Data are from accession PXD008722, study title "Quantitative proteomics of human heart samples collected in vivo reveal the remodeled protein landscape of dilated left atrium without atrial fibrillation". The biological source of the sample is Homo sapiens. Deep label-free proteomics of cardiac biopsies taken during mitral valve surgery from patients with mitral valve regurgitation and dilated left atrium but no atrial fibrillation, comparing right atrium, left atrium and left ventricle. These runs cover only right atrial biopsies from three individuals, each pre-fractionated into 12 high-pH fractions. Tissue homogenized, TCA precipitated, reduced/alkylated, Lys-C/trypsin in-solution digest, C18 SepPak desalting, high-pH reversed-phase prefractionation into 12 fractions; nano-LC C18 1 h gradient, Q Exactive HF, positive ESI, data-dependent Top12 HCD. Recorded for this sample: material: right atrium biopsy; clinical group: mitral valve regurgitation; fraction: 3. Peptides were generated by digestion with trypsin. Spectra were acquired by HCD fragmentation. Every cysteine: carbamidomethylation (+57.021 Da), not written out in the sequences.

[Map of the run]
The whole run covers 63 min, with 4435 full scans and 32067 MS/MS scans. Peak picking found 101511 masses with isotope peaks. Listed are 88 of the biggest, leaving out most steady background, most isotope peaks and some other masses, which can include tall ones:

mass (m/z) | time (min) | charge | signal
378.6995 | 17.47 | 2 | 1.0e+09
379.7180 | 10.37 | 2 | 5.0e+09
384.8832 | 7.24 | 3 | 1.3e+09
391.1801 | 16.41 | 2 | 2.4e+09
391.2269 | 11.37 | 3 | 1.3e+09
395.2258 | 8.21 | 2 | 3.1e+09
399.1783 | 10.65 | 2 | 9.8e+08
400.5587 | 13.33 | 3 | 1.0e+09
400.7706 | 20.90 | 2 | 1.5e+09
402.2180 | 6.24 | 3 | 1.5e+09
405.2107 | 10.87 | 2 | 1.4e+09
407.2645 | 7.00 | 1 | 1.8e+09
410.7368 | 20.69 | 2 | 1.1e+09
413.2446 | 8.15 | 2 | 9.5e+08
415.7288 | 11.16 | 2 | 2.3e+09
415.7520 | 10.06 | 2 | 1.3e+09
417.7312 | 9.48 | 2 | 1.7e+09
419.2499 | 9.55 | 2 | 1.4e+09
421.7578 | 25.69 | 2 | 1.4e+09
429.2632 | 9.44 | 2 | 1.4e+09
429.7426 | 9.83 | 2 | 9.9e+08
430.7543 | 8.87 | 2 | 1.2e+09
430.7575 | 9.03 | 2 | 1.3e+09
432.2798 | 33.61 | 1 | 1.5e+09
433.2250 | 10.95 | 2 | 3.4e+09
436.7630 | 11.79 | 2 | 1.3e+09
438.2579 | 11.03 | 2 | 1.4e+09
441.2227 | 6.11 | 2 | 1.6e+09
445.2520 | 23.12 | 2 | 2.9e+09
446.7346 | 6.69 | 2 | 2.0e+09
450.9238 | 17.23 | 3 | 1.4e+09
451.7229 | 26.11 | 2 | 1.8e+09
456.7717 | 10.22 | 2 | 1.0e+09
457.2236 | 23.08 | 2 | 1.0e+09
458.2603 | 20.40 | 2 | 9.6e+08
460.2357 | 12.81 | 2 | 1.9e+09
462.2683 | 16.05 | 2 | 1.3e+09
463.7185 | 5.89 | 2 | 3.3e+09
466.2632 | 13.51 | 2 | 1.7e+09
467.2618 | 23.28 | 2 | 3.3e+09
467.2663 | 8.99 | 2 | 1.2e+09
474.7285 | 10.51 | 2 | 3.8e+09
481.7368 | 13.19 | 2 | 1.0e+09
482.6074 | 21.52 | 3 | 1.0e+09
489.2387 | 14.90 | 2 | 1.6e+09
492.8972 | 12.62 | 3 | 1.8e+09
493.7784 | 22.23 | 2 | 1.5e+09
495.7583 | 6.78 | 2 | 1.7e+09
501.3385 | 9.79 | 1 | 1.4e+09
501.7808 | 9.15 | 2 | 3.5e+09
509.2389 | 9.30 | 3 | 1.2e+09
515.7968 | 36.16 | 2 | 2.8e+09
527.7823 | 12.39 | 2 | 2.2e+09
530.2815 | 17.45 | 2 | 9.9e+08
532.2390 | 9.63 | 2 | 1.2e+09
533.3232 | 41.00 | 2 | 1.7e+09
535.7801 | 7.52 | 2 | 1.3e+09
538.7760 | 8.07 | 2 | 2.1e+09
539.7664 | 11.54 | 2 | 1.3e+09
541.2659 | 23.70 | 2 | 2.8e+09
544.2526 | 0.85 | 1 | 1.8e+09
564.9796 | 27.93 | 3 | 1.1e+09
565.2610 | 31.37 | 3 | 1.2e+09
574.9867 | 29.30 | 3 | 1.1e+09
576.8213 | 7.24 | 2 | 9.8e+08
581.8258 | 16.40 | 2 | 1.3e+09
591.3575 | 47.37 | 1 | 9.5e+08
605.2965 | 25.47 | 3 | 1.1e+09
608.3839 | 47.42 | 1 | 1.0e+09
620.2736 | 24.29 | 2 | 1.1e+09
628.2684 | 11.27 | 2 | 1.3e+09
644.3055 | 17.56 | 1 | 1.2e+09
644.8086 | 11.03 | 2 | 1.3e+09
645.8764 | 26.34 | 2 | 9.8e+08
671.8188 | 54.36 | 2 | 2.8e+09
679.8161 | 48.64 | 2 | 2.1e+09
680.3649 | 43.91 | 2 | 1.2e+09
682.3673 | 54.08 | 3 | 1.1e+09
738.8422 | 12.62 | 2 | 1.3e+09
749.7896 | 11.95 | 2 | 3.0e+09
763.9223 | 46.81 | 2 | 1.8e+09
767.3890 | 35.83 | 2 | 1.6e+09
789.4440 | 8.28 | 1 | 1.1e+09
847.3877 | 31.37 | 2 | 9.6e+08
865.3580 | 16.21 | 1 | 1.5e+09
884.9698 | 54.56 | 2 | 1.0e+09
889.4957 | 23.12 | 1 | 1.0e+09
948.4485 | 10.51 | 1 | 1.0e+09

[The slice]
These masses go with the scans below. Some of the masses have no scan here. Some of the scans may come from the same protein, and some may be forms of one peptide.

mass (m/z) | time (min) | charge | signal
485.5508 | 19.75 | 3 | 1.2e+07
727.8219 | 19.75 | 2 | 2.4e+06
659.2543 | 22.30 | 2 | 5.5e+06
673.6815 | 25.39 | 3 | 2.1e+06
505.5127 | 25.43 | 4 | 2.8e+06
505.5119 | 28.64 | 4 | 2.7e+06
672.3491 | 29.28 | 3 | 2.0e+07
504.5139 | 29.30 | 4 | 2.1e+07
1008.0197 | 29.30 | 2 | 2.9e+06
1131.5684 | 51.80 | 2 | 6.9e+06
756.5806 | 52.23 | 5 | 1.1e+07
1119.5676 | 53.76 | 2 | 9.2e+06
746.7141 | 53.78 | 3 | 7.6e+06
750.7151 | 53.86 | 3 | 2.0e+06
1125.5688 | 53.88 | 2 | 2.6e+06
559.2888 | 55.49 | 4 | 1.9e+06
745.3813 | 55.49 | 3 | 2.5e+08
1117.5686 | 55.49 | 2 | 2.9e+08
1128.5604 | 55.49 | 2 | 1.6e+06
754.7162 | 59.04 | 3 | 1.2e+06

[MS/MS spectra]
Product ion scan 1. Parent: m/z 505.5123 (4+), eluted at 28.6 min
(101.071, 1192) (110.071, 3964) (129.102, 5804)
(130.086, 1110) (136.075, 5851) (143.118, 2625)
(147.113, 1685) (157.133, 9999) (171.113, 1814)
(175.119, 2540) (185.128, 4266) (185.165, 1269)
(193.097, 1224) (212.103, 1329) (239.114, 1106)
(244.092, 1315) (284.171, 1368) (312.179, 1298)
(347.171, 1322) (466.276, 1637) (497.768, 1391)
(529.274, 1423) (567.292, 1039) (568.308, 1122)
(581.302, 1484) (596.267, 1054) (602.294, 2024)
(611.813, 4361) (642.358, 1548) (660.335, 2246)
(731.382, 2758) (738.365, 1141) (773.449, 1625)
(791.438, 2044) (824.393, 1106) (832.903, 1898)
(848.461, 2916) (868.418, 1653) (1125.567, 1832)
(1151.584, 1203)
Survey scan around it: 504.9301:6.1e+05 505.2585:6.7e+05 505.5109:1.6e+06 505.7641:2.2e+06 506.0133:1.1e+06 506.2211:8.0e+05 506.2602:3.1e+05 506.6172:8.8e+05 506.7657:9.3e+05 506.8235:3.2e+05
Assignments: 147.113 -> y1 +K | 284.171 -> y2 +H | 731.382 -> y6 | 1151.584 -> y9 +EYK | 832.903 -> y14++ | 868.418 -> y15++ +A | 185.128 -> b2 +AI | 129.102 -> y1-H2O | 130.086 -> y1-NH3 | 567.292 -> y9-H2O++ | 738.365 -> y12-NH3++ | 824.393 -> y14-NH3++ | 157.133 -> a2 | 143.118 -> int. VA-CO | 171.113 -> int. VA | 244.092 -> int. DQ | 101.071 -> immonium Q | 110.071 -> immonium H | 136.075 -> immonium Y
Likeliest peptide: AIVAGDQNVEYKGTVW(+3.99)HK
Reliability: doubtful
From: Isoform 5 of Four and a half LIM domains protein 1 (FHL1, Q13642-5) (or a close relative), if the peptide is right

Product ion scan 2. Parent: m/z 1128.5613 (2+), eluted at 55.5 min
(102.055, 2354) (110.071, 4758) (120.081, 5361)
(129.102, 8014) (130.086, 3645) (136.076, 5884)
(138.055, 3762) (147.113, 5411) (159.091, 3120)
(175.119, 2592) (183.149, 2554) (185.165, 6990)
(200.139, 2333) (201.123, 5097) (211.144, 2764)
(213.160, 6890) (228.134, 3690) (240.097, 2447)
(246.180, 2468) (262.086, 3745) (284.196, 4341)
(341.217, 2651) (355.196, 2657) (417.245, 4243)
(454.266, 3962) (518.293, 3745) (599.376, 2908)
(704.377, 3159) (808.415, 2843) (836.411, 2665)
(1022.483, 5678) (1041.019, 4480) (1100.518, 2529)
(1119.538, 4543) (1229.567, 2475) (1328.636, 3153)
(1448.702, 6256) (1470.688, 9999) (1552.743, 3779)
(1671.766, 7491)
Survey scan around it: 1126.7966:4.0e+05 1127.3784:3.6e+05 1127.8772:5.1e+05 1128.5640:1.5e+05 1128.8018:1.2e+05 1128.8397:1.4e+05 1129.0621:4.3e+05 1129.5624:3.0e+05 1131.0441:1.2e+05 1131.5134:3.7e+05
Assignments: 147.113 -> y1 +K | 246.180 -> y2 +V | 417.245 -> y4 +GN | 518.293 -> y5 +T | 704.377 -> y6 +W | 1470.688 -> y12 | 1671.766 -> y14 +SN | 1022.483 -> y18++ | 213.160 -> b2 +IV | 284.196 -> b3 +A | 1552.743 -> b14 | 129.102 -> y1-H2O | 130.086 -> y1-NH3 | 454.266 -> b5-H2O | 185.165 -> a2 | 201.123 -> int. LS | 102.055 -> immonium E | 120.081 -> immonium F | 159.091 -> immonium W
Likeliest peptide: IVASTLSNPELFEEWTGNVK, carrying a sodium ion in place of a proton (+21.982 Da) at an undetermined site
Reliability: tentative
From: Aspartate aminotransferase, cytoplasmic (GOT1, P17174), if the peptide is right

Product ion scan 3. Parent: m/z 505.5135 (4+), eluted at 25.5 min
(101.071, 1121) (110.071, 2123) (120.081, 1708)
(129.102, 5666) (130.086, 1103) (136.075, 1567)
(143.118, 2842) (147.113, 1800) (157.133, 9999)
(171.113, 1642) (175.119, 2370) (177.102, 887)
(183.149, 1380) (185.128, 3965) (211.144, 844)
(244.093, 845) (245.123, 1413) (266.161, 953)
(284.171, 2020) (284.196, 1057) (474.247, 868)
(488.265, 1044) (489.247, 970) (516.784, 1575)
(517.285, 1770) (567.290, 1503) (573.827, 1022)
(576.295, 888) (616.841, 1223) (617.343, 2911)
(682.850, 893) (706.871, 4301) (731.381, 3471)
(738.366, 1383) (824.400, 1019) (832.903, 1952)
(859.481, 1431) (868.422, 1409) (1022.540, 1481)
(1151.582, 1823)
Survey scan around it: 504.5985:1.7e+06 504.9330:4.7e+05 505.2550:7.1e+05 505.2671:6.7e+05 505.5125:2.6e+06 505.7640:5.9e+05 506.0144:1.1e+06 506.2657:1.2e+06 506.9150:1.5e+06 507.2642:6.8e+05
Assignments: 147.113 -> y1 +K | 284.171 -> y2 +H | 474.247 -> y3 +W(+3.99) | 731.381 -> y6 +GTV | 859.481 -> y7 +K | 1022.540 -> y8 +Y | 1151.582 -> y9 +E | 576.295 -> y9++ | 682.850 -> y11++ +NV | 832.903 -> y14++ +GDQ | 185.128 -> b2 +AI | 284.196 -> b3 +V | 129.102 -> y1-H2O | 130.086 -> y1-NH3 | 266.161 -> y2-H2O | 567.290 -> y9-H2O++ | 738.366 -> y12-NH3++ | 157.133 -> a2 | 143.118 -> int. VA-CO | 171.113 -> int. VA | 244.093 -> int. DQ | 101.071 -> immonium Q | 110.071 -> immonium H | 136.075 -> immonium Y
Likeliest peptide: AIVAGDQNVEYKGTVW(+3.99)HK
Reliability: fairly confident
From: Isoform 5 of Four and a half LIM domains protein 1 (FHL1, Q13642-5) (or a close relative)

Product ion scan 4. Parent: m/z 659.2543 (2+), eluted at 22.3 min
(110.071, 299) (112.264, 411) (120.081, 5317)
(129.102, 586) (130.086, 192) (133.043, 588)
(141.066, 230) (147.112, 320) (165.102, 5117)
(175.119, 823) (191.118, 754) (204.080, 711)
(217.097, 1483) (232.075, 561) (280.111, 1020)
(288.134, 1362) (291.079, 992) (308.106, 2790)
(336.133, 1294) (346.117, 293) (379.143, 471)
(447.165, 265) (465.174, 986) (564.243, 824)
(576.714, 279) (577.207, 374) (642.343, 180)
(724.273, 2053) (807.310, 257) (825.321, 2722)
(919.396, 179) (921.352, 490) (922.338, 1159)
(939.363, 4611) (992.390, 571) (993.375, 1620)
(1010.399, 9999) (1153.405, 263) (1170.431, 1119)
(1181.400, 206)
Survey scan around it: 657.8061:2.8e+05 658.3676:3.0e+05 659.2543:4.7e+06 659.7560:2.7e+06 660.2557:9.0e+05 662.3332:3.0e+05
Assignments: -
Likeliest peptide: no confident match

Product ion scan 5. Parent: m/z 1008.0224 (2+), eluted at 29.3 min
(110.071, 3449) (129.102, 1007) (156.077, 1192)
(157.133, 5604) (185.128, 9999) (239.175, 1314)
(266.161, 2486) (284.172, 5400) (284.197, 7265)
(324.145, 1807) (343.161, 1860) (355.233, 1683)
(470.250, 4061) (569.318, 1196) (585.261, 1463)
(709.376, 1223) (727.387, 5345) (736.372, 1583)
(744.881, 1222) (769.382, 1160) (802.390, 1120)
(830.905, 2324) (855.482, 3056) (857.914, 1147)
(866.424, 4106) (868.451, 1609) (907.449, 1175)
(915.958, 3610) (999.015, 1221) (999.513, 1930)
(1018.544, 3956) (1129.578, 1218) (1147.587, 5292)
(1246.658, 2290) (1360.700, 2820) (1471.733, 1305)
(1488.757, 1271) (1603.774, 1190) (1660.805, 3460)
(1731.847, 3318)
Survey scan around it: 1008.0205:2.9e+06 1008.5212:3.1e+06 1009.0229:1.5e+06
Relative to scan 3, the neutral mass is about 3.99 Da lighter. Shared peaks include scan 3's b2, b3 and y2. Shifted by that mass: scan 3's y3 to 470.250, y6 to 727.387, y7 to 855.482, y8 to 1018.544, y9 to 1147.587.
Assignments: 284.172 -> y2 +HK | 470.250 -> y3 +W | 569.318 -> y4 +V | 727.387 -> y6 +GT | 855.482 -> y7 +K | 1018.544 -> y8 +Y | 1147.587 -> y9 +E | 1246.658 -> y10 +V | 1360.700 -> y11 +N | 1488.757 -> y12 +Q | 744.881 -> y12++ | 1603.774 -> y13 +D | 802.390 -> y13++ | 1660.805 -> y14 +G | 830.905 -> y14++ | 915.958 -> y16++ +VA | 185.128 -> b2 +AI | 284.197 -> b3 +V | 355.233 -> b4 +A | 769.382 -> b8 | 868.451 -> b9 +V | 129.102 -> y1-H2O | 266.161 -> y2-H2O | 709.376 -> y6-H2O | 1129.578 -> y9-H2O | 1471.733 -> y12-NH3 | 736.372 -> y12-NH3++ | 907.449 -> y16-NH3++ | 157.133 -> a2 | 999.015 -> p-H2O++ | 999.513 -> p-NH3++ | 324.145 -> int. WH | 343.161 -> int. NVE | 110.071 -> immonium H
Likeliest peptide: AIVAGDQNVEYKGTVWHK
Reliability: confident
From: Isoform 5 of Four and a half LIM domains protein 1 (FHL1, Q13642-5) (or a close relative)

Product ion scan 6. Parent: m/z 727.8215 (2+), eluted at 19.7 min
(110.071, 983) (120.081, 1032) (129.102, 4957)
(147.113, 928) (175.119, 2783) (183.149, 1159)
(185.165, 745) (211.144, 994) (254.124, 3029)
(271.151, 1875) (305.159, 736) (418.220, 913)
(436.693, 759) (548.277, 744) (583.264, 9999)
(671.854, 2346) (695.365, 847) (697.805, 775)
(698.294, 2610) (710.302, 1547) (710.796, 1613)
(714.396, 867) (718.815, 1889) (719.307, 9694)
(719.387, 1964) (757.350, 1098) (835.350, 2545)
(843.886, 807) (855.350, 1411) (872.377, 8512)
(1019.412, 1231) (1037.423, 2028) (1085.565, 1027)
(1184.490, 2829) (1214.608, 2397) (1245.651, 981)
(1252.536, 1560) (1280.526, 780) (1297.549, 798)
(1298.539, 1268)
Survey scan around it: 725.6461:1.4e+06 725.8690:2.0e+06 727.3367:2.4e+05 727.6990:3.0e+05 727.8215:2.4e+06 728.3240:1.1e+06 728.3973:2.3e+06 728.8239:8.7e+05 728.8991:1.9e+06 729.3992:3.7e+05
Assignments: 175.119 -> y1 +R | 583.264 -> y4 +TCF | 698.294 -> y5 +D | 835.350 -> y6 +H | 1037.423 -> y7 +W(+15.99) | 1184.490 -> y8 +F | 271.151 -> b2 +NR | 418.220 -> b3 +F | 757.350 -> b5 +W(+15.99)H | 872.377 -> b6 +D | 436.693 -> b6++ | 1280.526 -> b9 +TCF | 305.159 -> y2-NH3 | 1019.412 -> y7-H2O | 254.124 -> b2-NH3 | 855.350 -> b6-NH3 | 1252.536 -> a9 | 718.815 -> p-H2O++ | 719.307 -> p-NH3++ | 110.071 -> immonium H | 120.081 -> immonium F
Likeliest peptide: NRFW(+15.99)HDTCFR
Reliability: fairly confident
From: Isoform 5 of Four and a half LIM domains protein 1 (FHL1, Q13642-5) (or a close relative)

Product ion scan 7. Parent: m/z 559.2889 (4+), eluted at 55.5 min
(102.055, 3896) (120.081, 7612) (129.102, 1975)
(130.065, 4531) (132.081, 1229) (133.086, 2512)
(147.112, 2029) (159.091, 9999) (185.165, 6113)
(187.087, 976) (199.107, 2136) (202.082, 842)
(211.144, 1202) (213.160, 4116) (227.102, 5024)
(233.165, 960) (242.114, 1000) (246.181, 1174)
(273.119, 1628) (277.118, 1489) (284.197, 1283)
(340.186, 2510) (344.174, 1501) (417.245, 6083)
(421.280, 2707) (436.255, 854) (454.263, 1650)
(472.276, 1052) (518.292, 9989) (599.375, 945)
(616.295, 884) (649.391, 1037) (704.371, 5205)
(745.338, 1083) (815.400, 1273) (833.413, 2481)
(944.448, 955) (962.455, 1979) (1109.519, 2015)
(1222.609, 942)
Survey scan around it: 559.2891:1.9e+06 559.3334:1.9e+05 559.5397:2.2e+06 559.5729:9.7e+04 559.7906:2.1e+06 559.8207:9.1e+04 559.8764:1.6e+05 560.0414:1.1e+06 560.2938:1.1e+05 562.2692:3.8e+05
Assignments: 147.112 -> y1 +K | 246.181 -> y2 +V | 417.245 -> y4 +GN | 518.292 -> y5 +T | 704.371 -> y6 +W | 833.413 -> y7 +E | 962.455 -> y8 +E | 1109.519 -> y9 +F | 1222.609 -> y10 +L | 213.160 -> b2 +IV | 284.197 -> b3 +A | 472.276 -> b5 +ST | 129.102 -> y1-H2O | 344.174 -> y6-NH3++ | 815.400 -> y7-H2O | 944.448 -> y8-H2O | 454.263 -> b5-H2O | 185.165 -> a2 | 199.107 -> int. PE-CO | 202.082 -> int. SN | 227.102 -> int. PE | 273.119 -> int. TGN | 277.118 -> int. FE | 340.186 -> int. PEL | 616.295 -> int. PELFE | 745.338 -> int. PELFEE | 102.055 -> immonium E | 120.081 -> immonium F | 159.091 -> immonium W
Likeliest peptide: IVASTLSNPELFEEWTGNVK
Reliability: confident
From: Aspartate aminotransferase, cytoplasmic (GOT1, P17174)

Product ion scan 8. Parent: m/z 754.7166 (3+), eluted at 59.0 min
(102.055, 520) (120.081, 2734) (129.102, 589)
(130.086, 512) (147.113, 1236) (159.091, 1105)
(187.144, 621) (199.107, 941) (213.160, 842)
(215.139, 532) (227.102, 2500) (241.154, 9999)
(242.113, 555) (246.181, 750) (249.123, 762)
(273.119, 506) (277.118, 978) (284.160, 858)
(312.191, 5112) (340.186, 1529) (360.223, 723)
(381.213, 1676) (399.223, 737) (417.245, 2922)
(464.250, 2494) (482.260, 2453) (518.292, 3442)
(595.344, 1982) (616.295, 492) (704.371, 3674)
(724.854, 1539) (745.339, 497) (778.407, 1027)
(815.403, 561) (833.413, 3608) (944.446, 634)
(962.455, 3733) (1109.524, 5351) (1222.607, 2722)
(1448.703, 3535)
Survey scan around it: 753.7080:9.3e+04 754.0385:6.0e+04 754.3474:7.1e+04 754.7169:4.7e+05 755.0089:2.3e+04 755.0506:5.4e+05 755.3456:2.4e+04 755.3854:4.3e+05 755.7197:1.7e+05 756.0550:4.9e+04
Compared with scan 7, the neutral mass is about 28.00 Da heavier. Shared peaks include scan 7's y2, y4, y5, y6, y7, y8, y9 and y10. Moved by the same mass: scan 7's b2 to 241.154, b3 to 312.191.
Assignments: 147.113 -> y1 +K | 246.181 -> y2 +V | 360.223 -> y3 +N | 417.245 -> y4 +G | 518.292 -> y5 +T | 704.371 -> y6 +W | 833.413 -> y7 +E | 962.455 -> y8 +E | 1109.524 -> y9 +F | 1222.607 -> y10 +L | 1448.703 -> y12 +PE | 724.854 -> y12++ | 241.154 -> b2 +(+27.99)-IV | 312.191 -> b3 +A | 399.223 -> b4 +S | 129.102 -> y1-H2O | 130.086 -> y1-NH3 | 815.403 -> y7-H2O | 944.446 -> y8-H2O | 381.213 -> b4-H2O | 482.260 -> b5-H2O | 595.344 -> b6-H2O | 213.160 -> a2 | 187.144 -> int. TL-CO | 199.107 -> int. PE-CO | 215.139 -> int. TL | 227.102 -> int. PE | 249.123 -> int. FE-CO | 273.119 -> int. TGN | 277.118 -> int. FE | 340.186 -> int. PEL | 616.295 -> int. PELFE | 745.339 -> int. PELFEE | 102.055 -> immonium E | 120.081 -> immonium F | 159.091 -> immonium W
Likeliest peptide: (+27.99)-IVASTLSNPELFEEWTGNVK
Reliability: fairly confident
From: Aspartate aminotransferase, cytoplasmic (GOT1, P17174)

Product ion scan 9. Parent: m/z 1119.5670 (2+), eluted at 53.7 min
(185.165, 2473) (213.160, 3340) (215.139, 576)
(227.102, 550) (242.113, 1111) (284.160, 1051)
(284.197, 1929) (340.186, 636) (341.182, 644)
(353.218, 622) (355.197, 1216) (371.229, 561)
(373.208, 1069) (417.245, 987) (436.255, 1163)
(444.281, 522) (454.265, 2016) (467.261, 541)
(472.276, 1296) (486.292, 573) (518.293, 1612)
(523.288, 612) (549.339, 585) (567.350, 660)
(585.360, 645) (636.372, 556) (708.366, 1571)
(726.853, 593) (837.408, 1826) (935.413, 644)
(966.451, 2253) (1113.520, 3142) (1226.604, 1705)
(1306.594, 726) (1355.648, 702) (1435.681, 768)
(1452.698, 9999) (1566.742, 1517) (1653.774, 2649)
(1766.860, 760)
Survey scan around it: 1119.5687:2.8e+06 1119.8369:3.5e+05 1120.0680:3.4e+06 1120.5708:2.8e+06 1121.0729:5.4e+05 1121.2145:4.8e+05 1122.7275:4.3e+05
Compared with scan 7, the neutral mass is about 3.99 Da heavier. Recurring here: scan 7's b2, b3, b5, y4 and y5. Shifted by that mass: that scan's y6 to 708.366, y7 to 837.408, y8 to 966.451, y9 to 1113.520, y10 to 1226.604.
Assignments: 417.245 -> y4 | 518.293 -> y5 +T | 708.366 -> y6 +W(+3.99) | 837.408 -> y7 +E | 966.451 -> y8 +E | 1113.520 -> y9 +F | 1226.604 -> y10 +L | 1355.648 -> y11 +E | 1452.698 -> y12 +P | 726.853 -> y12++ | 1566.742 -> y13 +N | 1653.774 -> y14 +S | 1766.860 -> y15 +L | 213.160 -> b2 +IV | 284.197 -> b3 +A | 371.229 -> b4 +S | 472.276 -> b5 +T | 585.360 -> b6 +L | 1435.681 -> y12-NH3 | 353.218 -> b4-H2O | 454.265 -> b5-H2O | 567.350 -> b6-H2O | 185.165 -> a2 | 444.281 -> a5 | 215.139 -> int. TL | 227.102 -> int. PE | 340.186 -> int. PEL | 373.208 -> int. ASTL
Likeliest peptide: IVASTLSNPELFEEW(+3.99)TGNVK
Reliability: fairly confident
From: Aspartate aminotransferase, cytoplasmic (GOT1, P17174)

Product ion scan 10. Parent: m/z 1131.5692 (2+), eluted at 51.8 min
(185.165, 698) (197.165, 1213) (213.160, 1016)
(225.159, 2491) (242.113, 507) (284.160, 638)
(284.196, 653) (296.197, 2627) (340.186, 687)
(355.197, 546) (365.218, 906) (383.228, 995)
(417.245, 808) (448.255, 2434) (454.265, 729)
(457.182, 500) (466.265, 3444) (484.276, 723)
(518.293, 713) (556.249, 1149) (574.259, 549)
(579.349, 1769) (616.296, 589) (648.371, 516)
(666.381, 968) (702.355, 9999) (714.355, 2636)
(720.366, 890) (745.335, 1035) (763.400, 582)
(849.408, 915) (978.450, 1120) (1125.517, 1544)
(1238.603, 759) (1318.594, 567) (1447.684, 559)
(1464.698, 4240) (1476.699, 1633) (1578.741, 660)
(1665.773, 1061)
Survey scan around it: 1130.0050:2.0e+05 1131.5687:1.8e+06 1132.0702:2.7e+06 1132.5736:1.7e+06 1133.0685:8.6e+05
Assignments: -
Likeliest peptide: unassigned

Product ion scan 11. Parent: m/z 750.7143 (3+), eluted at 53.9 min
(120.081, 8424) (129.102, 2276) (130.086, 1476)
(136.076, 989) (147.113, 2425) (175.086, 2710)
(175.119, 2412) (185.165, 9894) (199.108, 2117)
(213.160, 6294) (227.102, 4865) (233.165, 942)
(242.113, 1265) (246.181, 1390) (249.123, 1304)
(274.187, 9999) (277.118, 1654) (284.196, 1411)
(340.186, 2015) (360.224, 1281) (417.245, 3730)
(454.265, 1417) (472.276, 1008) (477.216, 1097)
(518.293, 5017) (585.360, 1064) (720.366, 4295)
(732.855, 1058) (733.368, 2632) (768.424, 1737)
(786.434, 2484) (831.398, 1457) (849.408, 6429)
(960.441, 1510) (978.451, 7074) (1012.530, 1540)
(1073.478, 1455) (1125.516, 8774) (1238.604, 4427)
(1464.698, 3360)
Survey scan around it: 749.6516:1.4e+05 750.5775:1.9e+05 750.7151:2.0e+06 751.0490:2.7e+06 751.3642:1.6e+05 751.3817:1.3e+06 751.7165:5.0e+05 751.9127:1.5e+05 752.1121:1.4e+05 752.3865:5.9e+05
Relative to scan 7, this peptide measures about 15.99 Da heavier. The peaks in common include scan 7's b2, b3, b5, y1, y2, y4 and y5. Moved by the same mass: that scan's y6 to 720.366, y7 to 849.408, y8 to 978.451, y9 to 1125.516, y10 to 1238.604.
Assignments: 147.113 -> y1 +K | 246.181 -> y2 +V | 360.224 -> y3 +N | 417.245 -> y4 +G | 518.293 -> y5 +T | 720.366 -> y6 +W(+15.99) | 849.408 -> y7 +E | 978.451 -> y8 +E | 1125.516 -> y9 +F | 1238.604 -> y10 +L | 1464.698 -> y12 +PE | 732.855 -> y12++ | 213.160 -> b2 +IV | 284.196 -> b3 +A | 472.276 -> b5 +ST | 585.360 -> b6 +L | 786.434 -> b8 +SN | 1012.530 -> b10 +PE | 129.102 -> y1-H2O | 130.086 -> y1-NH3 | 831.398 -> y7-H2O | 960.441 -> y8-H2O | 454.265 -> b5-H2O | 768.424 -> b8-H2O | 185.165 -> a2 | 199.108 -> int. PE-CO | 227.102 -> int. PE | 249.123 -> int. FE-CO | 277.118 -> int. FE | 340.186 -> int. PEL | 120.081 -> immonium F
Likeliest peptide: IVASTLSNPELFEEW(+15.99)TGNVK
Reliability: fairly confident
From: Aspartate aminotransferase, cytoplasmic (GOT1, P17174)

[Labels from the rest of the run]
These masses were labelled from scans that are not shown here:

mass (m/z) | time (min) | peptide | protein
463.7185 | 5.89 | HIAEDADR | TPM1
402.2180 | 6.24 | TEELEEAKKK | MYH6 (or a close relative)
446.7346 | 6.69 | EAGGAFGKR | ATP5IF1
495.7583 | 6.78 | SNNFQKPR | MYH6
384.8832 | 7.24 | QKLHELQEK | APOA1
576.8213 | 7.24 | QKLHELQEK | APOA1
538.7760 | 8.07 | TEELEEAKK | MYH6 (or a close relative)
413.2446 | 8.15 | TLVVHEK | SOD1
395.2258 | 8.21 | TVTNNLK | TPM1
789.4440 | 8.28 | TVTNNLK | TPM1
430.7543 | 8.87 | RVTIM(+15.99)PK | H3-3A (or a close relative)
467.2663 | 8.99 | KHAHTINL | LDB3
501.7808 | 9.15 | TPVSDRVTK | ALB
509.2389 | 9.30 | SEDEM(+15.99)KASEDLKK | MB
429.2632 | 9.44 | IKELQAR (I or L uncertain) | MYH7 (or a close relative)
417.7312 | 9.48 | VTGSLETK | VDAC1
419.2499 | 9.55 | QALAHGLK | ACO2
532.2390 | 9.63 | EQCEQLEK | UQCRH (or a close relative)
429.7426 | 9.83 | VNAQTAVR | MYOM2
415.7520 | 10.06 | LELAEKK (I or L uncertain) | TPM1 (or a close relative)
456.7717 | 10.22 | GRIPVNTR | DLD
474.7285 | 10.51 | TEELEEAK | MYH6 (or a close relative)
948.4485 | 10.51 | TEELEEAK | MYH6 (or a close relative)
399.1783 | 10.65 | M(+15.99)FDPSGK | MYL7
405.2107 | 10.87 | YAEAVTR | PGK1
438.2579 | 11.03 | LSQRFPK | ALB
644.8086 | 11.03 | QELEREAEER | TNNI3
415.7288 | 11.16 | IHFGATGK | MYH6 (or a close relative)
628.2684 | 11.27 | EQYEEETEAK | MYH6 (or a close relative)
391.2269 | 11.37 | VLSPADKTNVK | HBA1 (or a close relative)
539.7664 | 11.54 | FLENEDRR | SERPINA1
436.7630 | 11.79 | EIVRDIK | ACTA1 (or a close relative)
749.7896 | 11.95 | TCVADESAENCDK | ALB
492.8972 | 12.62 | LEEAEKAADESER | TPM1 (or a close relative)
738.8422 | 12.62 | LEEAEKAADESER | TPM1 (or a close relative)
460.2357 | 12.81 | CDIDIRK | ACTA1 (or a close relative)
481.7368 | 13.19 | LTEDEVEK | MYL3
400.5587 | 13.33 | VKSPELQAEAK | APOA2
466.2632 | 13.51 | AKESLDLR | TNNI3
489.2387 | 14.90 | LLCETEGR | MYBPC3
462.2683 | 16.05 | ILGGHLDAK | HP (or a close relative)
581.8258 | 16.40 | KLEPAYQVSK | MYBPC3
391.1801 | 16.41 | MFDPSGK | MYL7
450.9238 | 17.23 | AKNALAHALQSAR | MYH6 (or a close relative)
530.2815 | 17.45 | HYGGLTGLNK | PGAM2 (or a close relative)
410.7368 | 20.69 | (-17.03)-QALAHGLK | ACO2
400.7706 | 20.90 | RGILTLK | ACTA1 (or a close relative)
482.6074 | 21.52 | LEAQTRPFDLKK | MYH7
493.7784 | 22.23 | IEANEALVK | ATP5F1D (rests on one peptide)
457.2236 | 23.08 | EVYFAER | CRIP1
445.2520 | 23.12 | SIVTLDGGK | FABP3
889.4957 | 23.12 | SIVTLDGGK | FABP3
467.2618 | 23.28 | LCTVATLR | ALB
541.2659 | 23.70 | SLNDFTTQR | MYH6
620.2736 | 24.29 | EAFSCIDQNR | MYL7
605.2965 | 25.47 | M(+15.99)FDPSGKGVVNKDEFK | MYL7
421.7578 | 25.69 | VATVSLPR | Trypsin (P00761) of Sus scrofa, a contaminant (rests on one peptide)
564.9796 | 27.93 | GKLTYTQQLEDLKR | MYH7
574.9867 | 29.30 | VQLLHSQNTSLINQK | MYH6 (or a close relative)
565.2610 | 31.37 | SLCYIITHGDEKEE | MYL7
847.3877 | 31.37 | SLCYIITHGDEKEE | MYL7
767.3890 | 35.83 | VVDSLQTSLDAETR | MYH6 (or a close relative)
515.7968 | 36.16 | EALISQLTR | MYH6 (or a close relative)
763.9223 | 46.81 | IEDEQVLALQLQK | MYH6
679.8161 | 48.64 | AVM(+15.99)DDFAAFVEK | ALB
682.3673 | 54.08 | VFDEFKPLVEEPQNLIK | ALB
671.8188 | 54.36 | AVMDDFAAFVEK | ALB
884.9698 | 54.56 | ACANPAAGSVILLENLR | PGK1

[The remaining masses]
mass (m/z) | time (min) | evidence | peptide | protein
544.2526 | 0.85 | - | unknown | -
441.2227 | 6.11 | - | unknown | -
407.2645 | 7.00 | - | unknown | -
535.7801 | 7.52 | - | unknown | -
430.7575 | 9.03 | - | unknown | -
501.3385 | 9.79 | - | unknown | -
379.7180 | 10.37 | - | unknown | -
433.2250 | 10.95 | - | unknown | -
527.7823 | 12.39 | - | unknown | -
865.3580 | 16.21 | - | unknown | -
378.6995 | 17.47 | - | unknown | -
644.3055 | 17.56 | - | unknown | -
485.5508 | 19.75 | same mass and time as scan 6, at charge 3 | NRFW(+15.99)HDTCFR | FHL1 (or a close relative)
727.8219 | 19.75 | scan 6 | NRFW(+15.99)HDTCFR | FHL1 (or a close relative)
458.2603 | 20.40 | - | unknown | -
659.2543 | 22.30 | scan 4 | unknown | -
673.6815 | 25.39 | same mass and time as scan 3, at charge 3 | AIVAGDQNVEYKGTVW(+3.99)HK | FHL1 (or a close relative)
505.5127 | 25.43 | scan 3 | AIVAGDQNVEYKGTVW(+3.99)HK | FHL1 (or a close relative)
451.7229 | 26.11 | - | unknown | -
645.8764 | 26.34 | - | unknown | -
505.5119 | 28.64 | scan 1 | AIVAGDQNVEYKGTVW(+3.99)HK (only a guess) | FHL1 (or a close relative), if the peptide is right
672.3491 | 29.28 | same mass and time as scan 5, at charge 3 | AIVAGDQNVEYKGTVWHK | FHL1 (or a close relative)
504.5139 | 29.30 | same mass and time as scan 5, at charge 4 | AIVAGDQNVEYKGTVWHK | FHL1 (or a close relative)
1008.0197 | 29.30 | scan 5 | AIVAGDQNVEYKGTVWHK | FHL1 (or a close relative)
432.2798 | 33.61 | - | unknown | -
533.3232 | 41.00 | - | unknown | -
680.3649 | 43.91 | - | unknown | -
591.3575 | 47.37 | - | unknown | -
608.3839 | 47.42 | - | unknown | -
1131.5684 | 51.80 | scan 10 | unknown | -
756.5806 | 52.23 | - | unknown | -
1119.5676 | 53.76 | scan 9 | IVASTLSNPELFEEW(+3.99)TGNVK | GOT1
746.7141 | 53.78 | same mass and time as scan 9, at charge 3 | IVASTLSNPELFEEW(+3.99)TGNVK | GOT1
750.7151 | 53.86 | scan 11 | IVASTLSNPELFEEW(+15.99)TGNVK | GOT1
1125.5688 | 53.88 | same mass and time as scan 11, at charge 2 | IVASTLSNPELFEEW(+15.99)TGNVK | GOT1
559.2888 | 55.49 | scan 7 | IVASTLSNPELFEEWTGNVK | GOT1
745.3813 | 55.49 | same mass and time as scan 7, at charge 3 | IVASTLSNPELFEEWTGNVK | GOT1
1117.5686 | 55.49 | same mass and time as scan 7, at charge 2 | IVASTLSNPELFEEWTGNVK | GOT1
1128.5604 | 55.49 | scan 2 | IVASTLSNPELFEEWTGNVK with a sodium ion in place of a proton (+21.982 Da) (unlocalised) (only a guess) | GOT1, if the peptide is right
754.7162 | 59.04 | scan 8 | (+27.99)-IVASTLSNPELFEEWTGNVK | GOT1

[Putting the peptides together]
- Scans 3, 5 and 6: 2 peptides of Isoform 5 of Four and a half LIM domains protein 1 (FHL1, Q13642-5). These scans cover residues 74-83 and 123-140 of its 296 residues. Each could also come from a close relative. Scan 1 may belong here too.